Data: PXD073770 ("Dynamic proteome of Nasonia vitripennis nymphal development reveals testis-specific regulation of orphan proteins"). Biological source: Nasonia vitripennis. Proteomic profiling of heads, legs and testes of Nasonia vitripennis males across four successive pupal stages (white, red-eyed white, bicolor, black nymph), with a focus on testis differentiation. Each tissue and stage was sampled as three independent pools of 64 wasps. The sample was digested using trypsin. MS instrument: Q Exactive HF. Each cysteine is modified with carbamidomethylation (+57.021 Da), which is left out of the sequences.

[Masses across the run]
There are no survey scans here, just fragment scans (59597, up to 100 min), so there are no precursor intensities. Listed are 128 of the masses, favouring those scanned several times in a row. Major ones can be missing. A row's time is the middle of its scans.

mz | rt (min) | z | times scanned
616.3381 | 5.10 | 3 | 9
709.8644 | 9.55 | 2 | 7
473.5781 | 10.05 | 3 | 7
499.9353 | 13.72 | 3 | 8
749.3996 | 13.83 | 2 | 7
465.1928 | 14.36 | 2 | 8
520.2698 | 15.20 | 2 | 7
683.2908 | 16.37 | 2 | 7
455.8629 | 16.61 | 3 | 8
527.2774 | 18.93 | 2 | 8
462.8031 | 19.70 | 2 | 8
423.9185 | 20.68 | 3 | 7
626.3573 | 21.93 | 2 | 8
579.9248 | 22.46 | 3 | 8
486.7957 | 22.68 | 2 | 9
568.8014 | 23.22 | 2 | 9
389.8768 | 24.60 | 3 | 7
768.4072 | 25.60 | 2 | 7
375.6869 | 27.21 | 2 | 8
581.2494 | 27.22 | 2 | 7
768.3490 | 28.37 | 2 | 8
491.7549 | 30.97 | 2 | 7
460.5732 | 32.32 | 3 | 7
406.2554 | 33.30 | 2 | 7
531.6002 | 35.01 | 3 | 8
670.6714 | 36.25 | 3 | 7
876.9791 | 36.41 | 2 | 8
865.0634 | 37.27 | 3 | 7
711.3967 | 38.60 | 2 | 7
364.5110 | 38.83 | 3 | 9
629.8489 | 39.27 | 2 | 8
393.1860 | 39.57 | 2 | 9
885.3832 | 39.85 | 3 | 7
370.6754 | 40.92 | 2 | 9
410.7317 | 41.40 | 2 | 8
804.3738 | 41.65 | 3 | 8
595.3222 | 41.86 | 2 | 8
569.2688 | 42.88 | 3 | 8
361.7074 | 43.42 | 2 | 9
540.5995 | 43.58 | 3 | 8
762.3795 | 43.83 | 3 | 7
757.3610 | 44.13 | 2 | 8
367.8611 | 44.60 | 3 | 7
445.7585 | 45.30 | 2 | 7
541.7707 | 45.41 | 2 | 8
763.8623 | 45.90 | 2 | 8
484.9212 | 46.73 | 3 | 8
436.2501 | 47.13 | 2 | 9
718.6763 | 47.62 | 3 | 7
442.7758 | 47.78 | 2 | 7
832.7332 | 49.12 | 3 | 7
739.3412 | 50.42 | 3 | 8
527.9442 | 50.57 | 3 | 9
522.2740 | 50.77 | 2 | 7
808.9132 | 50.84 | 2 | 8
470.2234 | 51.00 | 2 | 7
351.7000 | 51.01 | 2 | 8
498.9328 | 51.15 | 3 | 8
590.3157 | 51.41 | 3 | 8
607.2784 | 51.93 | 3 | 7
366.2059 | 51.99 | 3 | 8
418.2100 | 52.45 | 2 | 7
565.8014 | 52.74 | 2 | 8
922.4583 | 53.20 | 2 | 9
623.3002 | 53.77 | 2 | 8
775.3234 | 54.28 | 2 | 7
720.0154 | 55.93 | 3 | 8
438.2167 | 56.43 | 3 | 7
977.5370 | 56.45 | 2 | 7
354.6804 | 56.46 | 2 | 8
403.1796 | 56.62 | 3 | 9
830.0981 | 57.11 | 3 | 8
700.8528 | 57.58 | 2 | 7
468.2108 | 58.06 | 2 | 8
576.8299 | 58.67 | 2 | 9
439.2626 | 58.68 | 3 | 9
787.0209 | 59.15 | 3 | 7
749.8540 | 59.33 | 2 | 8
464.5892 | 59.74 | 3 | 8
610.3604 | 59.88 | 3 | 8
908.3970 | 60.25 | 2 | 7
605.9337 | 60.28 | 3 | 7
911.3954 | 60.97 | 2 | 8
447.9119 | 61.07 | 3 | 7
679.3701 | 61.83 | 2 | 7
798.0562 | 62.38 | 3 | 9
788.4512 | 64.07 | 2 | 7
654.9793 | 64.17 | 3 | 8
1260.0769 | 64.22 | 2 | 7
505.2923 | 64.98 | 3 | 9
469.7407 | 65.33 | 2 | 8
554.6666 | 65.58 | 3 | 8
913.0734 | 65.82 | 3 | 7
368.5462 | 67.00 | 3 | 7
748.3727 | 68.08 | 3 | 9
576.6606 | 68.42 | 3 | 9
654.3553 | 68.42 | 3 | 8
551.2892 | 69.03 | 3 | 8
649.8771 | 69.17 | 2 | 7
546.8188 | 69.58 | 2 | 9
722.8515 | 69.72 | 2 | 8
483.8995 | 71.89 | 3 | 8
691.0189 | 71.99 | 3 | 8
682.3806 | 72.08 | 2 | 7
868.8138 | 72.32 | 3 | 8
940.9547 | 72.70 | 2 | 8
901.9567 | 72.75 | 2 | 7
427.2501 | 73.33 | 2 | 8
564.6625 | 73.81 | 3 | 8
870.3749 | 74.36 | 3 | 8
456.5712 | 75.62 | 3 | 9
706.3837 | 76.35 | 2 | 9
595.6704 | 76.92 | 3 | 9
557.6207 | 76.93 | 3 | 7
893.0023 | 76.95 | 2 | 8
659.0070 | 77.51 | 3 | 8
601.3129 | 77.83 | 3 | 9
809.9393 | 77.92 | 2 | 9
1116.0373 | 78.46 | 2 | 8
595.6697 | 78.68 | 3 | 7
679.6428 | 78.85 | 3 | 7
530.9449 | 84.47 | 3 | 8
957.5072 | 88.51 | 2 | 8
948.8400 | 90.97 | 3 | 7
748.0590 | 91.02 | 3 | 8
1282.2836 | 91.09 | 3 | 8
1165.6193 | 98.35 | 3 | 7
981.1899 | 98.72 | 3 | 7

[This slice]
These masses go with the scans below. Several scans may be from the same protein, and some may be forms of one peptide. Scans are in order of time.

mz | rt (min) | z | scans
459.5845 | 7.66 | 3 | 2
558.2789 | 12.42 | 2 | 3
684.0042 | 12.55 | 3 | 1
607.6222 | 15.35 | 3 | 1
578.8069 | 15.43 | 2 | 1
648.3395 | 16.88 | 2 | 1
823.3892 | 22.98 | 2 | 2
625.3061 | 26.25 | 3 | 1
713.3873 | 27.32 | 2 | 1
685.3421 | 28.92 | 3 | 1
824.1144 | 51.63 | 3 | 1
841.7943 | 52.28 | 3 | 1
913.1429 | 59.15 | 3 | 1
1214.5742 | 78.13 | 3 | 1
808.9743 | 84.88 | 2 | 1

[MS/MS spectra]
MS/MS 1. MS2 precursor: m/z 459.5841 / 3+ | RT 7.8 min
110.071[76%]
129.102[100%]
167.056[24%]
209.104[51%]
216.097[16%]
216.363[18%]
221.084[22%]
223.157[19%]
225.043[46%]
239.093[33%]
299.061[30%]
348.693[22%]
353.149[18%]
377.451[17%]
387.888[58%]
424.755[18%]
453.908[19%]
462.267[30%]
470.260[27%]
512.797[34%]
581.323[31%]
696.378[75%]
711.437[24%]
Sequences that fit: {"NTHISKPHSTVR": 0.90}
Explained peaks:
| m/z | ion |
|---|---|
| 110.071 | imm H |
| 216.097 | b2 |
| 348.693 | y6^2 |
| 387.888 | y10^3 |
| 453.908 | parent-NH3^3 |
| 462.267 | y4 |
| 512.797 | y9^2 |
| 581.323 | y10^2 |
| 696.378 | y6 |

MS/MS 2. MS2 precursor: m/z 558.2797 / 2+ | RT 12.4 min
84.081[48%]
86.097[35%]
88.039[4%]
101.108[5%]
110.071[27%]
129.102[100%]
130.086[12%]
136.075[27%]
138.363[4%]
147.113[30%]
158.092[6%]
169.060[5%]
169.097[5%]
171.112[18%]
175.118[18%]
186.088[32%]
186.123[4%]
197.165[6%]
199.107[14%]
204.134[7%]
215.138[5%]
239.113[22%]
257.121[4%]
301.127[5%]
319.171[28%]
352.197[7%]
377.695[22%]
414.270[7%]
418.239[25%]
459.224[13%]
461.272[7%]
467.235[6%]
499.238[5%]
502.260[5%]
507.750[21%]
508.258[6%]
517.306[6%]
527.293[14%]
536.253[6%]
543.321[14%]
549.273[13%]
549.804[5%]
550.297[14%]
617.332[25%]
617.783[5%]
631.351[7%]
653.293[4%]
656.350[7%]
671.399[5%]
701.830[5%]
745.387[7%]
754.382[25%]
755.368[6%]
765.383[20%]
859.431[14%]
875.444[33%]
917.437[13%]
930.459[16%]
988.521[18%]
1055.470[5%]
Sequences that fit: {"ANANNNVVGSR": 0.99}
Explained peaks:
| m/z | ion |
|---|---|
| 158.092 | a2 |
| 169.060 | b2-NH3 |
| 175.118 | y1 |
| 186.088 | b2 |
| 239.113 | b3-H2O |
| 257.121 | b3 |
| 319.171 | y3 |
| 418.239 | y4 |
| 517.306 | y5 |
| 549.273 | parent-H2O^2 |
| 631.351 | y6 |
| 745.387 | y7 |
| 859.431 | y8 |
| 930.459 | y9 |

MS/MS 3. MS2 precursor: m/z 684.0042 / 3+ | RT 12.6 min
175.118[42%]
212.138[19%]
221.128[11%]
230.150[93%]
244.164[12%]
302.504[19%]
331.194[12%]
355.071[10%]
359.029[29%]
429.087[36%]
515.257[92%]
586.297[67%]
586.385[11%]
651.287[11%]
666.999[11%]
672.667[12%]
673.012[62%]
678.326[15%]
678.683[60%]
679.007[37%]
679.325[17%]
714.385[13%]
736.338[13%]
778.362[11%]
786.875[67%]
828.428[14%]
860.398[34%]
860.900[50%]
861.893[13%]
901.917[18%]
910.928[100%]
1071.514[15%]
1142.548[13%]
Sequences that fit: {"TKTFTNSQANENKAPNER": 0.99}
Explained peaks:
| m/z | ion |
|---|---|
| 175.118 | y1 |
| 212.138 | b2-H2O |
| 230.150 | b2 |
| 331.194 | b3 |
| 515.257 | y4 |
| 586.297 | y5 |
| 678.326 | parent-NH3^3 |
| 679.325 | y12^2 |
| 714.385 | y6 |
| 736.338 | y13^2 |
| 778.362 | y14-NH3^2 |
| 786.875 | y14^2 |
| 828.428 | y7 |
| 860.398 | y15^2 |
| 860.900 | y15^2 13C |
| 901.917 | y16-H2O^2 |
| 910.928 | y16^2 |
| 1071.514 | y9 |
| 1142.548 | y10 |

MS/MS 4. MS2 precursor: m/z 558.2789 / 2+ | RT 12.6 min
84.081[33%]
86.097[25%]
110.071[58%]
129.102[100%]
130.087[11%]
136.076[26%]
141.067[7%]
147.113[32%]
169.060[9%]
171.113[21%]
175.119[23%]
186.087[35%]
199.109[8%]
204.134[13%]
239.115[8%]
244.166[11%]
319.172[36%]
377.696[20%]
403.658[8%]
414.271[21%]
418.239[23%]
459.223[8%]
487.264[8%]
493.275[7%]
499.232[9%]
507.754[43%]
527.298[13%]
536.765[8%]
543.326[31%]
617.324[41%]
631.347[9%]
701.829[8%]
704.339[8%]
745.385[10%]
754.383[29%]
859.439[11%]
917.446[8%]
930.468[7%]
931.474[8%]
Same precursor as scan 2 and at about the same time. The peaks in common include scan 2's b2, y1, y3, y4, y6, y7, y8 and y9.
Sequences that fit: {"ANANNNVVGSR": 0.98}
Explained peaks:
| m/z | ion |
|---|---|
| 169.060 | b2-NH3 |
| 175.119 | y1 |
| 186.087 | b2 |
| 239.115 | b3-H2O |
| 319.172 | y3 |
| 418.239 | y4 |
| 631.347 | y6 |
| 745.385 | y7 |
| 859.439 | y8 |
| 930.468 | y9 |
| 931.474 | y9 13C |
Likely interfering peptide: TPYHGVEQGK (2+), giving y1 147.113, b2 199.109, y2 204.134, b4 499.232, y6 617.324, y7 754.383, y8 917.446

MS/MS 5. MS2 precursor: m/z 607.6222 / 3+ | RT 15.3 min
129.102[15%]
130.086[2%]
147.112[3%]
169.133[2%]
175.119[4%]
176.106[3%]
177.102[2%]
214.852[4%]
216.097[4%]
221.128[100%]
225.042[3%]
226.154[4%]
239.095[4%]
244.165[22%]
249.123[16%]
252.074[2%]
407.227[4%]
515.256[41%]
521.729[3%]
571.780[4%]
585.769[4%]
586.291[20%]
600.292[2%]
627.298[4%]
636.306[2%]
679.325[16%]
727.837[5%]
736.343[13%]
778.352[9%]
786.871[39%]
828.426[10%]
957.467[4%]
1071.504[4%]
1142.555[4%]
Compared with scan 3, this peptide measures about 229.15 Da lighter. Shared peaks include scan 3's y4, y5, y7, y9, y10, y12^2, y13^2 and y14^2.
Sequences that fit: {"TFTNSQANENKAPNER": 0.99}
Explained peaks:
| m/z | ion |
|---|---|
| 175.119 | y1 |
| 216.097 | TN internal |
| 221.128 | a2 |
| 249.123 | b2 |
| 515.256 | y4 |
| 571.780 | y10^2 |
| 586.291 | y5 |
| 627.298 | y11-NH3^2 |
| 679.325 | y12^2 |
| 727.837 | y13-NH3^2 |
| 736.343 | y13^2 |
| 778.352 | y14-NH3^2 |
| 786.871 | y14^2 |
| 828.426 | y7 |
| 957.467 | y8 |
| 1071.504 | y9 |
| 1142.555 | y10 |

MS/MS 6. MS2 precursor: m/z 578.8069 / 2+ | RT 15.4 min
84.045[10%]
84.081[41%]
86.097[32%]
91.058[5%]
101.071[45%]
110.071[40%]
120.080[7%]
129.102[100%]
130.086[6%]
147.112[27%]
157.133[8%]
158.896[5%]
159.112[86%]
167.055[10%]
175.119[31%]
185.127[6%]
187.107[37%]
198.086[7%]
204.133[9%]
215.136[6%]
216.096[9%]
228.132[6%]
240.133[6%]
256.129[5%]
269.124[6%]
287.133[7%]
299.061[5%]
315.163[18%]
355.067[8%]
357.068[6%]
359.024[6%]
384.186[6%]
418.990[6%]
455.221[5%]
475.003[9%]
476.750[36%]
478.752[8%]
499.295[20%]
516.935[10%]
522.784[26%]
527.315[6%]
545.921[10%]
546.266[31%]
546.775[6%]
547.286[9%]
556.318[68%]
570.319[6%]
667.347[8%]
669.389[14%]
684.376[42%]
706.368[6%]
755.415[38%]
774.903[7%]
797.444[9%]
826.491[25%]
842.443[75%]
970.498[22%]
Sequences that fit: {"SVQSAQGPVQR": 0.99}
Explained peaks:
| m/z | ion |
|---|---|
| 84.045 | imm Q-NH3 |
| 101.071 | imm Q |
| 159.112 | a2 |
| 175.119 | y1 |
| 187.107 | b2 |
| 198.086 | QS-H2O internal |
| 216.096 | QS internal |
| 228.132 | VQ internal |
| 269.124 | QSA-H2O internal |
| 287.133 | QSA internal |
| 315.163 | b3 |
| 384.186 | b4-H2O |
| 455.221 | b5-H2O |
| 476.750 | y9-H2O^2 |
| 499.295 | y4 |
| 556.318 | y5 |
| 667.347 | y6-NH3 |
| 684.376 | y6 |
| 755.415 | y7 |
| 842.443 | y8 |
| 970.498 | y9 |

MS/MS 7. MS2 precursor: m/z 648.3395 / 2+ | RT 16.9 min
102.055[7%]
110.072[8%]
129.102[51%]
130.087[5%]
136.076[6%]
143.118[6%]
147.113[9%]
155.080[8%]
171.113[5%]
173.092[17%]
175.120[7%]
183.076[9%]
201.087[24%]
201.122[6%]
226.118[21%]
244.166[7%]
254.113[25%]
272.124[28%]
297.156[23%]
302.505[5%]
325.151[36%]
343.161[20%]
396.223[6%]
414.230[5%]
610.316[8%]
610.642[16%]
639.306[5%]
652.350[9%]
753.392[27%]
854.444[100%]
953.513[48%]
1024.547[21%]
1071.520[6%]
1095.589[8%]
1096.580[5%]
Sequences that fit: {"EAAAVTTTTTTTK": 0.99}
Explained peaks:
| m/z | ion |
|---|---|
| 102.055 | a1 |
| 129.102 | y1-H2O |
| 130.087 | y1-NH3 |
| 143.118 | AV-CO internal |
| 147.113 | y1 |
| 171.113 | AV internal |
| 173.092 | a2 |
| 183.076 | b2-H2O |
| 201.087 | b2 |
| 201.122 | VT internal |
| 254.113 | b3-H2O |
| 272.124 | b3 |
| 325.151 | b4-H2O |
| 343.161 | b4 |
| 652.350 | y6 |
| 753.392 | y7 |
| 854.444 | y8 |
| 953.513 | y9 |
| 1024.547 | y10 |
| 1095.589 | y11 |

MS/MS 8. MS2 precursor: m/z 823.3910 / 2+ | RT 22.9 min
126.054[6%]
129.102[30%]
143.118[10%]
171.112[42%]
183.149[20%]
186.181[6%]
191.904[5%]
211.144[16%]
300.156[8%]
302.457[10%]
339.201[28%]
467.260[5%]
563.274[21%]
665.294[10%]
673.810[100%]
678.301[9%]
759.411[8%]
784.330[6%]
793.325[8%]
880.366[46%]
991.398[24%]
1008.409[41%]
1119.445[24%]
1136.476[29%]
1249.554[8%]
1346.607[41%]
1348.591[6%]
Sequences that fit: {"VAEPLQQSDDSSNQK": 0.99}
Explained peaks:
| m/z | ion |
|---|---|
| 129.102 | y1-H2O |
| 143.118 | a2 |
| 171.112 | b2 |
| 183.149 | PL-CO internal |
| 211.144 | PL internal |
| 300.156 | b3 |
| 339.201 | PLQ internal |
| 467.260 | PLQQ internal |
| 563.274 | y5 |
| 665.294 | y12-NH3^2 |
| 673.810 | y12^2 |
| 678.301 | y6 |
| 793.325 | y7 |
| 880.366 | y8 |
| 991.398 | y9-NH3 |
| 1008.409 | y9 |
| 1119.445 | y10-NH3 |
| 1136.476 | y10 |
| 1249.554 | y11 |
| 1346.607 | y12 |

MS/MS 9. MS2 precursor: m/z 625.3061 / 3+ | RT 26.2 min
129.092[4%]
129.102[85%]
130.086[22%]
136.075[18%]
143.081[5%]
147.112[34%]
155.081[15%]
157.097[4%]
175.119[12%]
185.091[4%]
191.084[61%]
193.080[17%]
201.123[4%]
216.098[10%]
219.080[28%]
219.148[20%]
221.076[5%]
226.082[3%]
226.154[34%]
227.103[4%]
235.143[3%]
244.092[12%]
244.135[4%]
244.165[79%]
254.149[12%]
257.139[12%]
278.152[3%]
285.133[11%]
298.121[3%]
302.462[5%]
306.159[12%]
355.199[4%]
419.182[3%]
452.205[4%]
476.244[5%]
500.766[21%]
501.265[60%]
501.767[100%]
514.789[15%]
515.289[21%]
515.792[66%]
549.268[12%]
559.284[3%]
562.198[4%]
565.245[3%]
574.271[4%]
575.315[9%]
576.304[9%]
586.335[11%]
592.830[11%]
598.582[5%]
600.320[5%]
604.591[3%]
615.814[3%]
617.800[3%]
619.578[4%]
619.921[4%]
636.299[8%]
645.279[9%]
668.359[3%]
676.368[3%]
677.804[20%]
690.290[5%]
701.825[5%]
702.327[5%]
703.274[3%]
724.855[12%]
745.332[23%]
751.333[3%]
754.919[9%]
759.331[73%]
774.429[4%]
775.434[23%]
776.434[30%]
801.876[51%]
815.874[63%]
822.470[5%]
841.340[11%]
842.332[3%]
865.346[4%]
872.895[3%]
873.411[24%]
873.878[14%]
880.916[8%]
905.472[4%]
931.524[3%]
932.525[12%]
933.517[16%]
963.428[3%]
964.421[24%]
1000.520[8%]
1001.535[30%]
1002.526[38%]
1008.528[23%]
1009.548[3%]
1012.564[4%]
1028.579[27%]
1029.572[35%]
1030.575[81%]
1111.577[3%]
Sequences that fit: {"LDDDEDRRNPQYIPK": 0.90}
Explained peaks:
| m/z | ion |
|---|---|
| 129.102 | y1-H2O |
| 130.086 | y1-NH3 |
| 136.075 | imm Y |
| 147.112 | y1 |
| 201.123 | a2 |
| 226.154 | y2-H2O |
| 244.165 | y2 |
| 549.268 | y13^3 |
| 565.245 | b9^2 |
| 586.335 | y9^2 |
| 677.804 | b11^2 |
| 759.331 | b12^2 |
| 815.874 | b13^2 |
| 880.916 | y14^2 |
Likely interfering peptide: M[+15.9949]APGVTVVNSQK (2+), giving b2 219.080, y4 476.244, y5 575.315, y7 775.434, y9 931.524

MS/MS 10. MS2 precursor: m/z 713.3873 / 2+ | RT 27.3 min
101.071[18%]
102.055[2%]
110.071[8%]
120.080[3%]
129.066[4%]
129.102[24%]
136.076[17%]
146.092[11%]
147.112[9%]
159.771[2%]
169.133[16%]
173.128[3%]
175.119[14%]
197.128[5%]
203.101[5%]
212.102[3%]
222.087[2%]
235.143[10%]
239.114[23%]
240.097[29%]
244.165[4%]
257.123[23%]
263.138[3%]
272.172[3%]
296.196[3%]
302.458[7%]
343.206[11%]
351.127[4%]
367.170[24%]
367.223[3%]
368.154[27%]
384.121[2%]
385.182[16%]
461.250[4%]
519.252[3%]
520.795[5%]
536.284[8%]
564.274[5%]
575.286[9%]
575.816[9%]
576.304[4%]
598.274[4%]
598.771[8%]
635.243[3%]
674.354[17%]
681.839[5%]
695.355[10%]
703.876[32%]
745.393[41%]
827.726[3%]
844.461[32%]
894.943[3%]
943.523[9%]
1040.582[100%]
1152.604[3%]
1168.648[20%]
Sequences that fit: {"QQQPVVAVNSAQR selected as M+1": 0.99}
Explained peaks:
| m/z | ion |
|---|---|
| 101.071 | a1 |
| 169.133 | PV-CO internal |
| 175.119 | y1 |
| 197.128 | PV internal |
| 239.114 | b2-H2O |
| 240.097 | b2-NH3 |
| 257.123 | b2 |
| 296.196 | PVV internal |
| 367.170 | b3-H2O |
| 368.154 | b3-NH3 |
| 385.182 | b3 |
| 461.250 | y4 |
| 520.795 | y10^2 |
| 564.274 | b5-NH3 |
| 575.286 | y5 |
| 575.816 | y11-H2O^2 |
| 576.304 | y11-NH3^2 |
| 674.354 | y6 |
| 703.876 | parent-H2O^2 |
| 745.393 | y7 |
| 844.461 | y8 |
| 943.523 | y9 |
| 1040.582 | y10 |
| 1168.648 | y11 |

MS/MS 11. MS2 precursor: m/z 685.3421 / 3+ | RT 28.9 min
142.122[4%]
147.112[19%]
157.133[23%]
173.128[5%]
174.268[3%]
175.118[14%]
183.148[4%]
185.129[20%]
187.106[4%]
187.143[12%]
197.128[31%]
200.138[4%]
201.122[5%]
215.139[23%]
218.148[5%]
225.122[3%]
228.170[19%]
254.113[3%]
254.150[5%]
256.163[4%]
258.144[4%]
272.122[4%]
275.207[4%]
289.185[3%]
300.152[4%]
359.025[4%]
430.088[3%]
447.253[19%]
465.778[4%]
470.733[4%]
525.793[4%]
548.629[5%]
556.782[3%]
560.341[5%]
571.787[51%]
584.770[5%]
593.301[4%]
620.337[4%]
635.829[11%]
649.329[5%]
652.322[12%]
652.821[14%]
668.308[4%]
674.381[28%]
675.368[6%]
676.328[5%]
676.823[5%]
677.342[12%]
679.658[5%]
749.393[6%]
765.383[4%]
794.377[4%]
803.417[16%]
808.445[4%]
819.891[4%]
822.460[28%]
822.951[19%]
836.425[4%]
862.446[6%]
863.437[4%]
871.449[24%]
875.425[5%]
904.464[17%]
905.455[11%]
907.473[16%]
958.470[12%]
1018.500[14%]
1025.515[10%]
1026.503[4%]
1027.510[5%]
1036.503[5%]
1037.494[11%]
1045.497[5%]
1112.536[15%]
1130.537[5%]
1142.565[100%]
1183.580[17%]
Sequences that fit: {"LTSPHTQAAENTENLSAAAK": 0.99}
Explained peaks:
| m/z | ion |
|---|---|
| 147.112 | y1 |
| 187.143 | a2 |
| 197.128 | b2-H2O |
| 200.138 | y2-H2O |
| 201.122 | y2-NH3 |
| 215.139 | b2 |
| 218.148 | y2 |
| 254.113 | AAE-H2O internal |
| 272.122 | AAE internal |
| 289.185 | y3 |
| 447.253 | y5 |
| 560.341 | y6 |
| 674.381 | y7 |
| 679.658 | parent-NH3^3 |
| 765.383 | b7 |
| 803.417 | y8 |
| 819.891 | y16-NH3^2 |
| 836.425 | b8 |
| 904.464 | y9 |
| 907.473 | b9 |
| 1018.500 | y10 |
| 1027.510 | parent^2 |
| 1036.503 | b10 |
| 1130.537 | y11-NH3 |

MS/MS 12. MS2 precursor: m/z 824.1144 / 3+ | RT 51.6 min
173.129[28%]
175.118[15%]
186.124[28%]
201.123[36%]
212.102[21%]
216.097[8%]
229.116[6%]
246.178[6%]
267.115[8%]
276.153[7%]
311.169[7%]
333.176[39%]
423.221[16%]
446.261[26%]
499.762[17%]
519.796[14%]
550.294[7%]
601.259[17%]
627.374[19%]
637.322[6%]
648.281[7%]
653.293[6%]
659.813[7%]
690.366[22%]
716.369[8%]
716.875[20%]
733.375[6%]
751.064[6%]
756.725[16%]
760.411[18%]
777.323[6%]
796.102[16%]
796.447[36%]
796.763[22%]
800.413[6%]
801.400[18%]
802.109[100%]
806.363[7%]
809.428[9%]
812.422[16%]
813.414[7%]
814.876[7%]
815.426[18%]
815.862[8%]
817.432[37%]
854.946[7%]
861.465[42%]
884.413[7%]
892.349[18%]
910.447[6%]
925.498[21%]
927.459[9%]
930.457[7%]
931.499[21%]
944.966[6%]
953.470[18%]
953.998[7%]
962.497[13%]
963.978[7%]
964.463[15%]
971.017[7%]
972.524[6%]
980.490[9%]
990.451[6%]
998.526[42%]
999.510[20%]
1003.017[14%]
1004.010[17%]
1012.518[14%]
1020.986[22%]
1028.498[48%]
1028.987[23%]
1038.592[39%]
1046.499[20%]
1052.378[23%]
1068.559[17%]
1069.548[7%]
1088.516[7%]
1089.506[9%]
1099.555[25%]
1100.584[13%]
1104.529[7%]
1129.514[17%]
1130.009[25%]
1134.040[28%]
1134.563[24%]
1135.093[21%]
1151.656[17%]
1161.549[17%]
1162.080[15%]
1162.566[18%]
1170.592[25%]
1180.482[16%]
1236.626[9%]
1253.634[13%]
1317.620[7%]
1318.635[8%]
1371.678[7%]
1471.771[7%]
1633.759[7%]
Sequences that fit: no reliable match
A peptide near this m/z would explain some peaks: VTPQRTEIILM[+15.9949]ATHTQSVLGEK (3+), giving b2 201.123, y2 276.153, y3 333.176, y4 446.261, b7 812.422, y8 861.465, y9 998.526, b9 1038.592

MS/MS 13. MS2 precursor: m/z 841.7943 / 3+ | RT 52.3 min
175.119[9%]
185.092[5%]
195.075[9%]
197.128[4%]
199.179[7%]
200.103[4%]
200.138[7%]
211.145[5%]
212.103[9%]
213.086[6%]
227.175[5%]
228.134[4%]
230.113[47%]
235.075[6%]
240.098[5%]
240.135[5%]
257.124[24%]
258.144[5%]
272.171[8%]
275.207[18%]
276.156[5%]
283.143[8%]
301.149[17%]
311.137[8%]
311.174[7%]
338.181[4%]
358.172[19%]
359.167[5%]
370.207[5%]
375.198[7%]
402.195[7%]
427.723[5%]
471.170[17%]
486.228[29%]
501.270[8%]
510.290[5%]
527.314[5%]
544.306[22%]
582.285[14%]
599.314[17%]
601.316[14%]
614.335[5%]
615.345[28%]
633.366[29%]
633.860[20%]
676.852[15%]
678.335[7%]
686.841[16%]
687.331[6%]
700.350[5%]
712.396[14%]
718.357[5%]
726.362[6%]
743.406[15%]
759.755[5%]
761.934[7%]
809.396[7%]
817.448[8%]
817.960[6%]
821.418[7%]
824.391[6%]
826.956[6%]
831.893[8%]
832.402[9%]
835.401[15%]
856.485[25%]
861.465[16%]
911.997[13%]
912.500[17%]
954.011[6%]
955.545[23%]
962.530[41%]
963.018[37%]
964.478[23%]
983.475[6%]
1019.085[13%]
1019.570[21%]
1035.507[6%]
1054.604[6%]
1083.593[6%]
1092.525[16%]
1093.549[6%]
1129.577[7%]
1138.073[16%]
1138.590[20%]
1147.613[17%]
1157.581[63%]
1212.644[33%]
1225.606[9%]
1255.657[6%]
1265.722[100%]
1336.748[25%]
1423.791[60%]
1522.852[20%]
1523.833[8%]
Sequences that fit: {"TQQQITTAQVSAPNVVLQAGPDKK selected as M+1": 0.95, "TQQQITTAQ[+0.9840]VSAPNVVLQAGPDKK": 0.05}
The extra dalton could be deamidation or an isotope peak.
Explained peaks for the first candidate:
| m/z | ion |
|---|---|
| 200.103 | AQ internal |
| 200.138 | QV-CO internal |
| 212.103 | b2-H2O |
| 213.086 | b2-NH3 |
| 228.134 | QV internal |
| 230.113 | b2 |
| 240.135 | VSA-H2O internal |
| 257.124 | QQ internal |
| 258.144 | VSA internal |
| 275.207 | y2 |
| 301.149 | TAQ internal |
| 358.172 | b3 |
| 370.207 | QQI internal |
| 402.195 | TTAQ internal |
| 486.228 | b4 |
| 544.306 | y5 |
| 582.285 | b5-NH3 |
| 599.314 | b5 |
| 615.345 | y6 |
| 633.366 | y12^2 |
| 700.350 | b6 |
| 712.396 | y14^2 |
| 743.406 | y7 |
| 761.934 | y15^2 |
| 817.448 | y16-NH3^2 |
| 856.485 | y8 |
| 861.465 | y17^2 |
| 911.997 | y18^2 |
| 912.500 | y18^2 13C |
| 954.011 | y19-NH3^2 |
| 955.545 | y9 |
| 962.530 | y19^2 |
| 983.475 | b9-NH3 |
| 1019.085 | y20^2 |
| 1265.722 | y12 |
| 1336.748 | y13 |
| 1423.791 | y14 |
| 1522.852 | y15 |

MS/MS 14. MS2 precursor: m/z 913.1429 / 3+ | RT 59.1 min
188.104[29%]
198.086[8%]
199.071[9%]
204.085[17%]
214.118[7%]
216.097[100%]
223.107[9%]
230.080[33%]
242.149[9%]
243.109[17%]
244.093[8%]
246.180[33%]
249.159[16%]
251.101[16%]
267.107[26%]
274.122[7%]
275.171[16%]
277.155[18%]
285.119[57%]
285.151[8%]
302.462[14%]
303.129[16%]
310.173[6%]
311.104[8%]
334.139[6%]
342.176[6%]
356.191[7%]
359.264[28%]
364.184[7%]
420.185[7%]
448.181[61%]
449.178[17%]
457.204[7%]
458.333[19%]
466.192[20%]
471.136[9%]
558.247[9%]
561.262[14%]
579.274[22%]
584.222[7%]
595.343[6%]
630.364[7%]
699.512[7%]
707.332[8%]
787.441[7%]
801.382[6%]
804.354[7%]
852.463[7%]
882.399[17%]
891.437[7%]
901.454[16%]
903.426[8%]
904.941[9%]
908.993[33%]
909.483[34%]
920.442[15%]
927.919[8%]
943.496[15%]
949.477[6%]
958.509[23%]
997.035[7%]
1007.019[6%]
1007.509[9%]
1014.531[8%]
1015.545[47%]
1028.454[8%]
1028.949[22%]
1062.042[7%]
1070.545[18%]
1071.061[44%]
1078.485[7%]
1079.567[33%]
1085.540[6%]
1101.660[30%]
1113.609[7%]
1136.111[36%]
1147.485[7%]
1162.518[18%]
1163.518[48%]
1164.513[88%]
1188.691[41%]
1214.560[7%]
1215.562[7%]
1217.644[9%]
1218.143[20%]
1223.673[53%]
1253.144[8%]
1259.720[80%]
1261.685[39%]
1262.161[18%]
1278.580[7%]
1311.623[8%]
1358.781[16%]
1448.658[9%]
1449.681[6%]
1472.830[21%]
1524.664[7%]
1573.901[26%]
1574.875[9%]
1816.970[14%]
Sequences that fit: {"NTSYIQNVNETNVASGDTEKIVIVK selected as M+1": 0.99}
Explained peaks:
| m/z | ion |
|---|---|
| 188.104 | a2 |
| 198.086 | b2-H2O |
| 199.071 | b2-NH3 |
| 214.118 | NV internal |
| 216.097 | b2 |
| 223.107 | SY-CO internal |
| 242.149 | IQ internal |
| 243.109 | QN internal |
| 244.093 | NE internal |
| 246.180 | y2 |
| 249.159 | YI-CO internal |
| 251.101 | SY internal |
| 277.155 | YI internal |
| 285.119 | b3-H2O |
| 303.129 | b3 |
| 342.176 | QNV internal |
| 356.191 | IQN internal |
| 359.264 | y3 |
| 364.184 | SYI internal |
| 448.181 | b4-H2O |
| 457.204 | NVNE internal |
| 458.333 | y4 |
| 466.192 | b4 |
| 561.262 | b5-H2O |
| 579.274 | b5 |
| 630.364 | y12^2 |
| 699.512 | y6 |
| 707.332 | b6 |
| 787.441 | y15^2 |
| 804.354 | b7-NH3 |
| 903.426 | b8-NH3 |
| 908.993 | y17^2 |
| 920.442 | b8 |
| 958.509 | y18^2 |
| 1007.019 | y19-NH3^2 |
| 1015.545 | y19^2 |
| 1071.061 | y20-NH3^2 |
| 1079.567 | y20^2 |
| 1101.660 | y10 |
| 1136.111 | y21^2 |
| 1163.518 | b10 |
| 1164.513 | b10 13C |
| 1188.691 | y11 |
| 1217.644 | y22^2 |
| 1218.143 | y22^2 13C |
| 1259.720 | y12 |
| 1358.781 | y13 |
| 1472.830 | y14 |
| 1816.970 | y17 |

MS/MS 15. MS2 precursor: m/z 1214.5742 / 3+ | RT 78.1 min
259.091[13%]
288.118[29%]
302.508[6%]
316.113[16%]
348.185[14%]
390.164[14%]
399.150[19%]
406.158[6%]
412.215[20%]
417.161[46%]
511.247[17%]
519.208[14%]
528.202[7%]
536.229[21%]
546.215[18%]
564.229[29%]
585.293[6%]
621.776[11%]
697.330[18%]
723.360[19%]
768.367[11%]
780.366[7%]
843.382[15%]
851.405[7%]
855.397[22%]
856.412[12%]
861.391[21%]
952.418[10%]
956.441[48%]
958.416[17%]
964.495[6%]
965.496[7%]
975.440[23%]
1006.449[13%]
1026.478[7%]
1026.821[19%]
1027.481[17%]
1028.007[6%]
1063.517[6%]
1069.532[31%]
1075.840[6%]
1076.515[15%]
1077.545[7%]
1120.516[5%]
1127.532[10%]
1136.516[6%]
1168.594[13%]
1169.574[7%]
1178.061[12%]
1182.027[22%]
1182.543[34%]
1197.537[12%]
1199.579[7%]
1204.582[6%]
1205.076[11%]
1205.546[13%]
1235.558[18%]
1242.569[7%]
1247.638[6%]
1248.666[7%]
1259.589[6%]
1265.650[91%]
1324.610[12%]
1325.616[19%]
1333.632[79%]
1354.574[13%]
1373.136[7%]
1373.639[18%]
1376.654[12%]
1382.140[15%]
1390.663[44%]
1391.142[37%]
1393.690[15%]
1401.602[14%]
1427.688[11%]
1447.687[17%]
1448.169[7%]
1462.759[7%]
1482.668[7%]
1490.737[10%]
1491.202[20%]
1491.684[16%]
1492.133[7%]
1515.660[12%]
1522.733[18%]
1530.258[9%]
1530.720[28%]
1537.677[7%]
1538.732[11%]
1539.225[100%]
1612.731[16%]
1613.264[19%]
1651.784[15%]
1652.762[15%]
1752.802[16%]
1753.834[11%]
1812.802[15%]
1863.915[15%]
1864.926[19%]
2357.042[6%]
Sequences that fit: {"TGEEFPSLNPVDNDASSKTEEQPVITSAWYSNK selected as M+1": 0.98}
Explained peaks:
| m/z | ion |
|---|---|
| 259.091 | EE internal |
| 288.118 | b3 |
| 316.113 | GEE internal |
| 348.185 | y3 |
| 399.150 | b4-H2O |
| 406.158 | EEF internal |
| 412.215 | PSLN internal |
| 417.161 | b4 |
| 511.247 | y4 |
| 546.215 | b5-H2O |
| 564.229 | b5 |
| 697.330 | y5 |
| 768.367 | y6 |
| 843.382 | b8-H2O |
| 855.397 | y7 |
| 861.391 | b8 |
| 956.441 | y8 |
| 958.416 | b9-NH3 |
| 975.440 | b9 |
| 1028.007 | y18^2 |
| 1063.517 | y19^2 |
| 1069.532 | y9 |
| 1168.594 | y10 |
| 1178.061 | y21^2 |
| 1235.558 | y22^2 |
| 1247.638 | y11-H2O |
| 1265.650 | y11 |
| 1324.610 | y24-H2O^2 |
| 1333.632 | y24^2 |
| 1382.140 | y25-NH3^2 |
| 1390.663 | y25^2 |
| 1393.690 | y12 |
| 1490.737 | y27^2 |
| 1515.660 | b14 |
| 1522.733 | y13 |
| 1530.258 | y28-H2O^2 |
| 1530.720 | y28-NH3^2 |
| 1539.225 | y28^2 |
| 1651.784 | y14 |
| 1863.915 | y16-NH3 |
| 1864.926 | y16-NH3 13C |

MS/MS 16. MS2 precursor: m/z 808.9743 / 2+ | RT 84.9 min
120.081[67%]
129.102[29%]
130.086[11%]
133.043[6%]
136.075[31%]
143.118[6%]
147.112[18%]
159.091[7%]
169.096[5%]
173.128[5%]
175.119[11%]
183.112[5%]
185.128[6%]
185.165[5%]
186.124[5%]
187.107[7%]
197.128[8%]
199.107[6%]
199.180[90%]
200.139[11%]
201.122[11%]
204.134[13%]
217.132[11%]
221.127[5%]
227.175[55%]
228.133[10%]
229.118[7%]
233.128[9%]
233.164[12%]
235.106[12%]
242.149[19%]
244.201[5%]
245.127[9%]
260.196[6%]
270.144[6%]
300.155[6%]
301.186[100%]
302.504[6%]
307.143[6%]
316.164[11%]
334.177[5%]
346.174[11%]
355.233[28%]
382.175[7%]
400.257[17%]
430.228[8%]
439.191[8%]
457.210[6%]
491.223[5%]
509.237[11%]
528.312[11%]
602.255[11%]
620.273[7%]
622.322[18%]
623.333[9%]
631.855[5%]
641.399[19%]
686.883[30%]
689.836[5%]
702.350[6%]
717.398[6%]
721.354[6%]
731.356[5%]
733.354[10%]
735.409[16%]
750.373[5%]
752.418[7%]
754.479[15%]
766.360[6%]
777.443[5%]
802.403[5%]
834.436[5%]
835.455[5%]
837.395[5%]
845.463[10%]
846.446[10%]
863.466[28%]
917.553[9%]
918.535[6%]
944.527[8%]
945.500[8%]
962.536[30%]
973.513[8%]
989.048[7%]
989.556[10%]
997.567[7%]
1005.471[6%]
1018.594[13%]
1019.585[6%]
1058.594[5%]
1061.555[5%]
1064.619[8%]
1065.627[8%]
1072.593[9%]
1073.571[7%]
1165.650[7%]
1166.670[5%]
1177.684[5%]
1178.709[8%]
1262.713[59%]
Sequences that fit: {"LLQPFTYILQVPGK": 0.99}
Explained peaks:
| m/z | ion |
|---|---|
| 120.081 | imm F |
| 129.102 | y1-H2O |
| 130.086 | y1-NH3 |
| 136.075 | imm Y |
| 147.112 | y1 |
| 186.124 | y2-H2O |
| 187.107 | y2-NH3 |
| 197.128 | VP internal |
| 199.180 | a2 |
| 200.139 | QV-CO internal |
| 204.134 | y2 |
| 217.132 | PF-CO internal |
| 227.175 | b2 |
| 228.133 | QV internal |
| 242.149 | LQ internal |
| 245.127 | PF internal |
| 301.186 | y3 |
| 346.174 | PFT internal |
| 355.233 | b3 |
| 400.257 | y4 |
| 509.237 | PFTY internal |
| 528.312 | y5 |
| 622.322 | PFTYI internal |
| 631.855 | y11^2 |
| 641.399 | y6 |
| 686.883 | y12-H2O^2 |
| 735.409 | PFTYIL internal |
| 754.479 | y7 |
| 845.463 | b7-H2O |
| 846.446 | b7-NH3 |
| 863.466 | b7 |
| 917.553 | y8 |
| 1018.594 | y9 |
| 1072.593 | b9-NH3 |
| 1165.650 | y10 |
| 1262.713 | y11 |

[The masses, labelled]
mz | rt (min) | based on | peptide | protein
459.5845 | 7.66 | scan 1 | NTHISKPHSTVR | Nuclear pore complex protein Nup154 (A0A7M7IVC2)
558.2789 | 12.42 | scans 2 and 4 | ANANNNVVGSR | Protein CASC3 (A0A7M7IMP3)
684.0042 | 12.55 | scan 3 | TKTFTNSQANENKAPNER | Protein CASC3 (A0A7M7IMP3)
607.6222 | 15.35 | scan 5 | TFTNSQANENKAPNER | Protein CASC3 (A0A7M7IMP3)
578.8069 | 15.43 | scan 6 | SVQSAQGPVQR | Ubiquitin-like protease family profile domain-containing protein (A0A7M7H4J1)
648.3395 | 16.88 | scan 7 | EAAAVTTTTTTTK | Ubiquitin-like protease family profile domain-containing protein (A0A7M7H4J1)
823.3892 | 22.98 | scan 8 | VAEPLQQSDDSSNQK | Protein CASC3 (A0A7M7IMP3)
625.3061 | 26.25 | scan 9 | LDDDEDRRNPQYIPK | Protein CASC3 (A0A7M7IMP3)
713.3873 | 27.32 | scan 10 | QQQPVVAVNSAQR selected as M+1 | Ubiquitin-like protease family profile domain-containing protein (A0A7M7H4J1)
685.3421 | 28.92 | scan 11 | LTSPHTQAAENTENLSAAAK | Ubiquitin-like protease family profile domain-containing protein (A0A7M7H4J1)
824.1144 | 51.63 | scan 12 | no label | -
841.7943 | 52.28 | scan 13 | TQQQITTAQVSAPNVVLQAGPDKK selected as M+1 | Ubiquitin-like protease family profile domain-containing protein (A0A7M7H4J1)
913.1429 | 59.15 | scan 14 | NTSYIQNVNETNVASGDTEKIVIVK selected as M+1 | Protein CASC3 (A0A7M7IMP3)
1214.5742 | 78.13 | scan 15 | TGEEFPSLNPVDNDASSKTEEQPVITSAWYSNK selected as M+1 | Protein CASC3 (A0A7M7IMP3)
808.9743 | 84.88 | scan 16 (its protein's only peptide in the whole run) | LLQPFTYILQVPGK | Geranylgeranyl pyrophosphate synthase (A0A7M7GAR2) (rests on one peptide)

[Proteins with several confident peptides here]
- Scans 2, 3, 4, 5, 8, 9, 14 and 15: 7 peptides of Protein CASC3 (A0A7M7IMP3). These scans cover residues 75-89, 207-239, 263-280, 291-315, 345-355 and 757-771 of its 929 residues.
- Scans 6, 7, 10, 11 and 13: 5 peptides of Ubiquitin-like protease family profile domain-containing protein (A0A7M7H4J1). These scans cover residues 155-178, 310-333, 970-989 and 1339-1351 of its 1393 residues.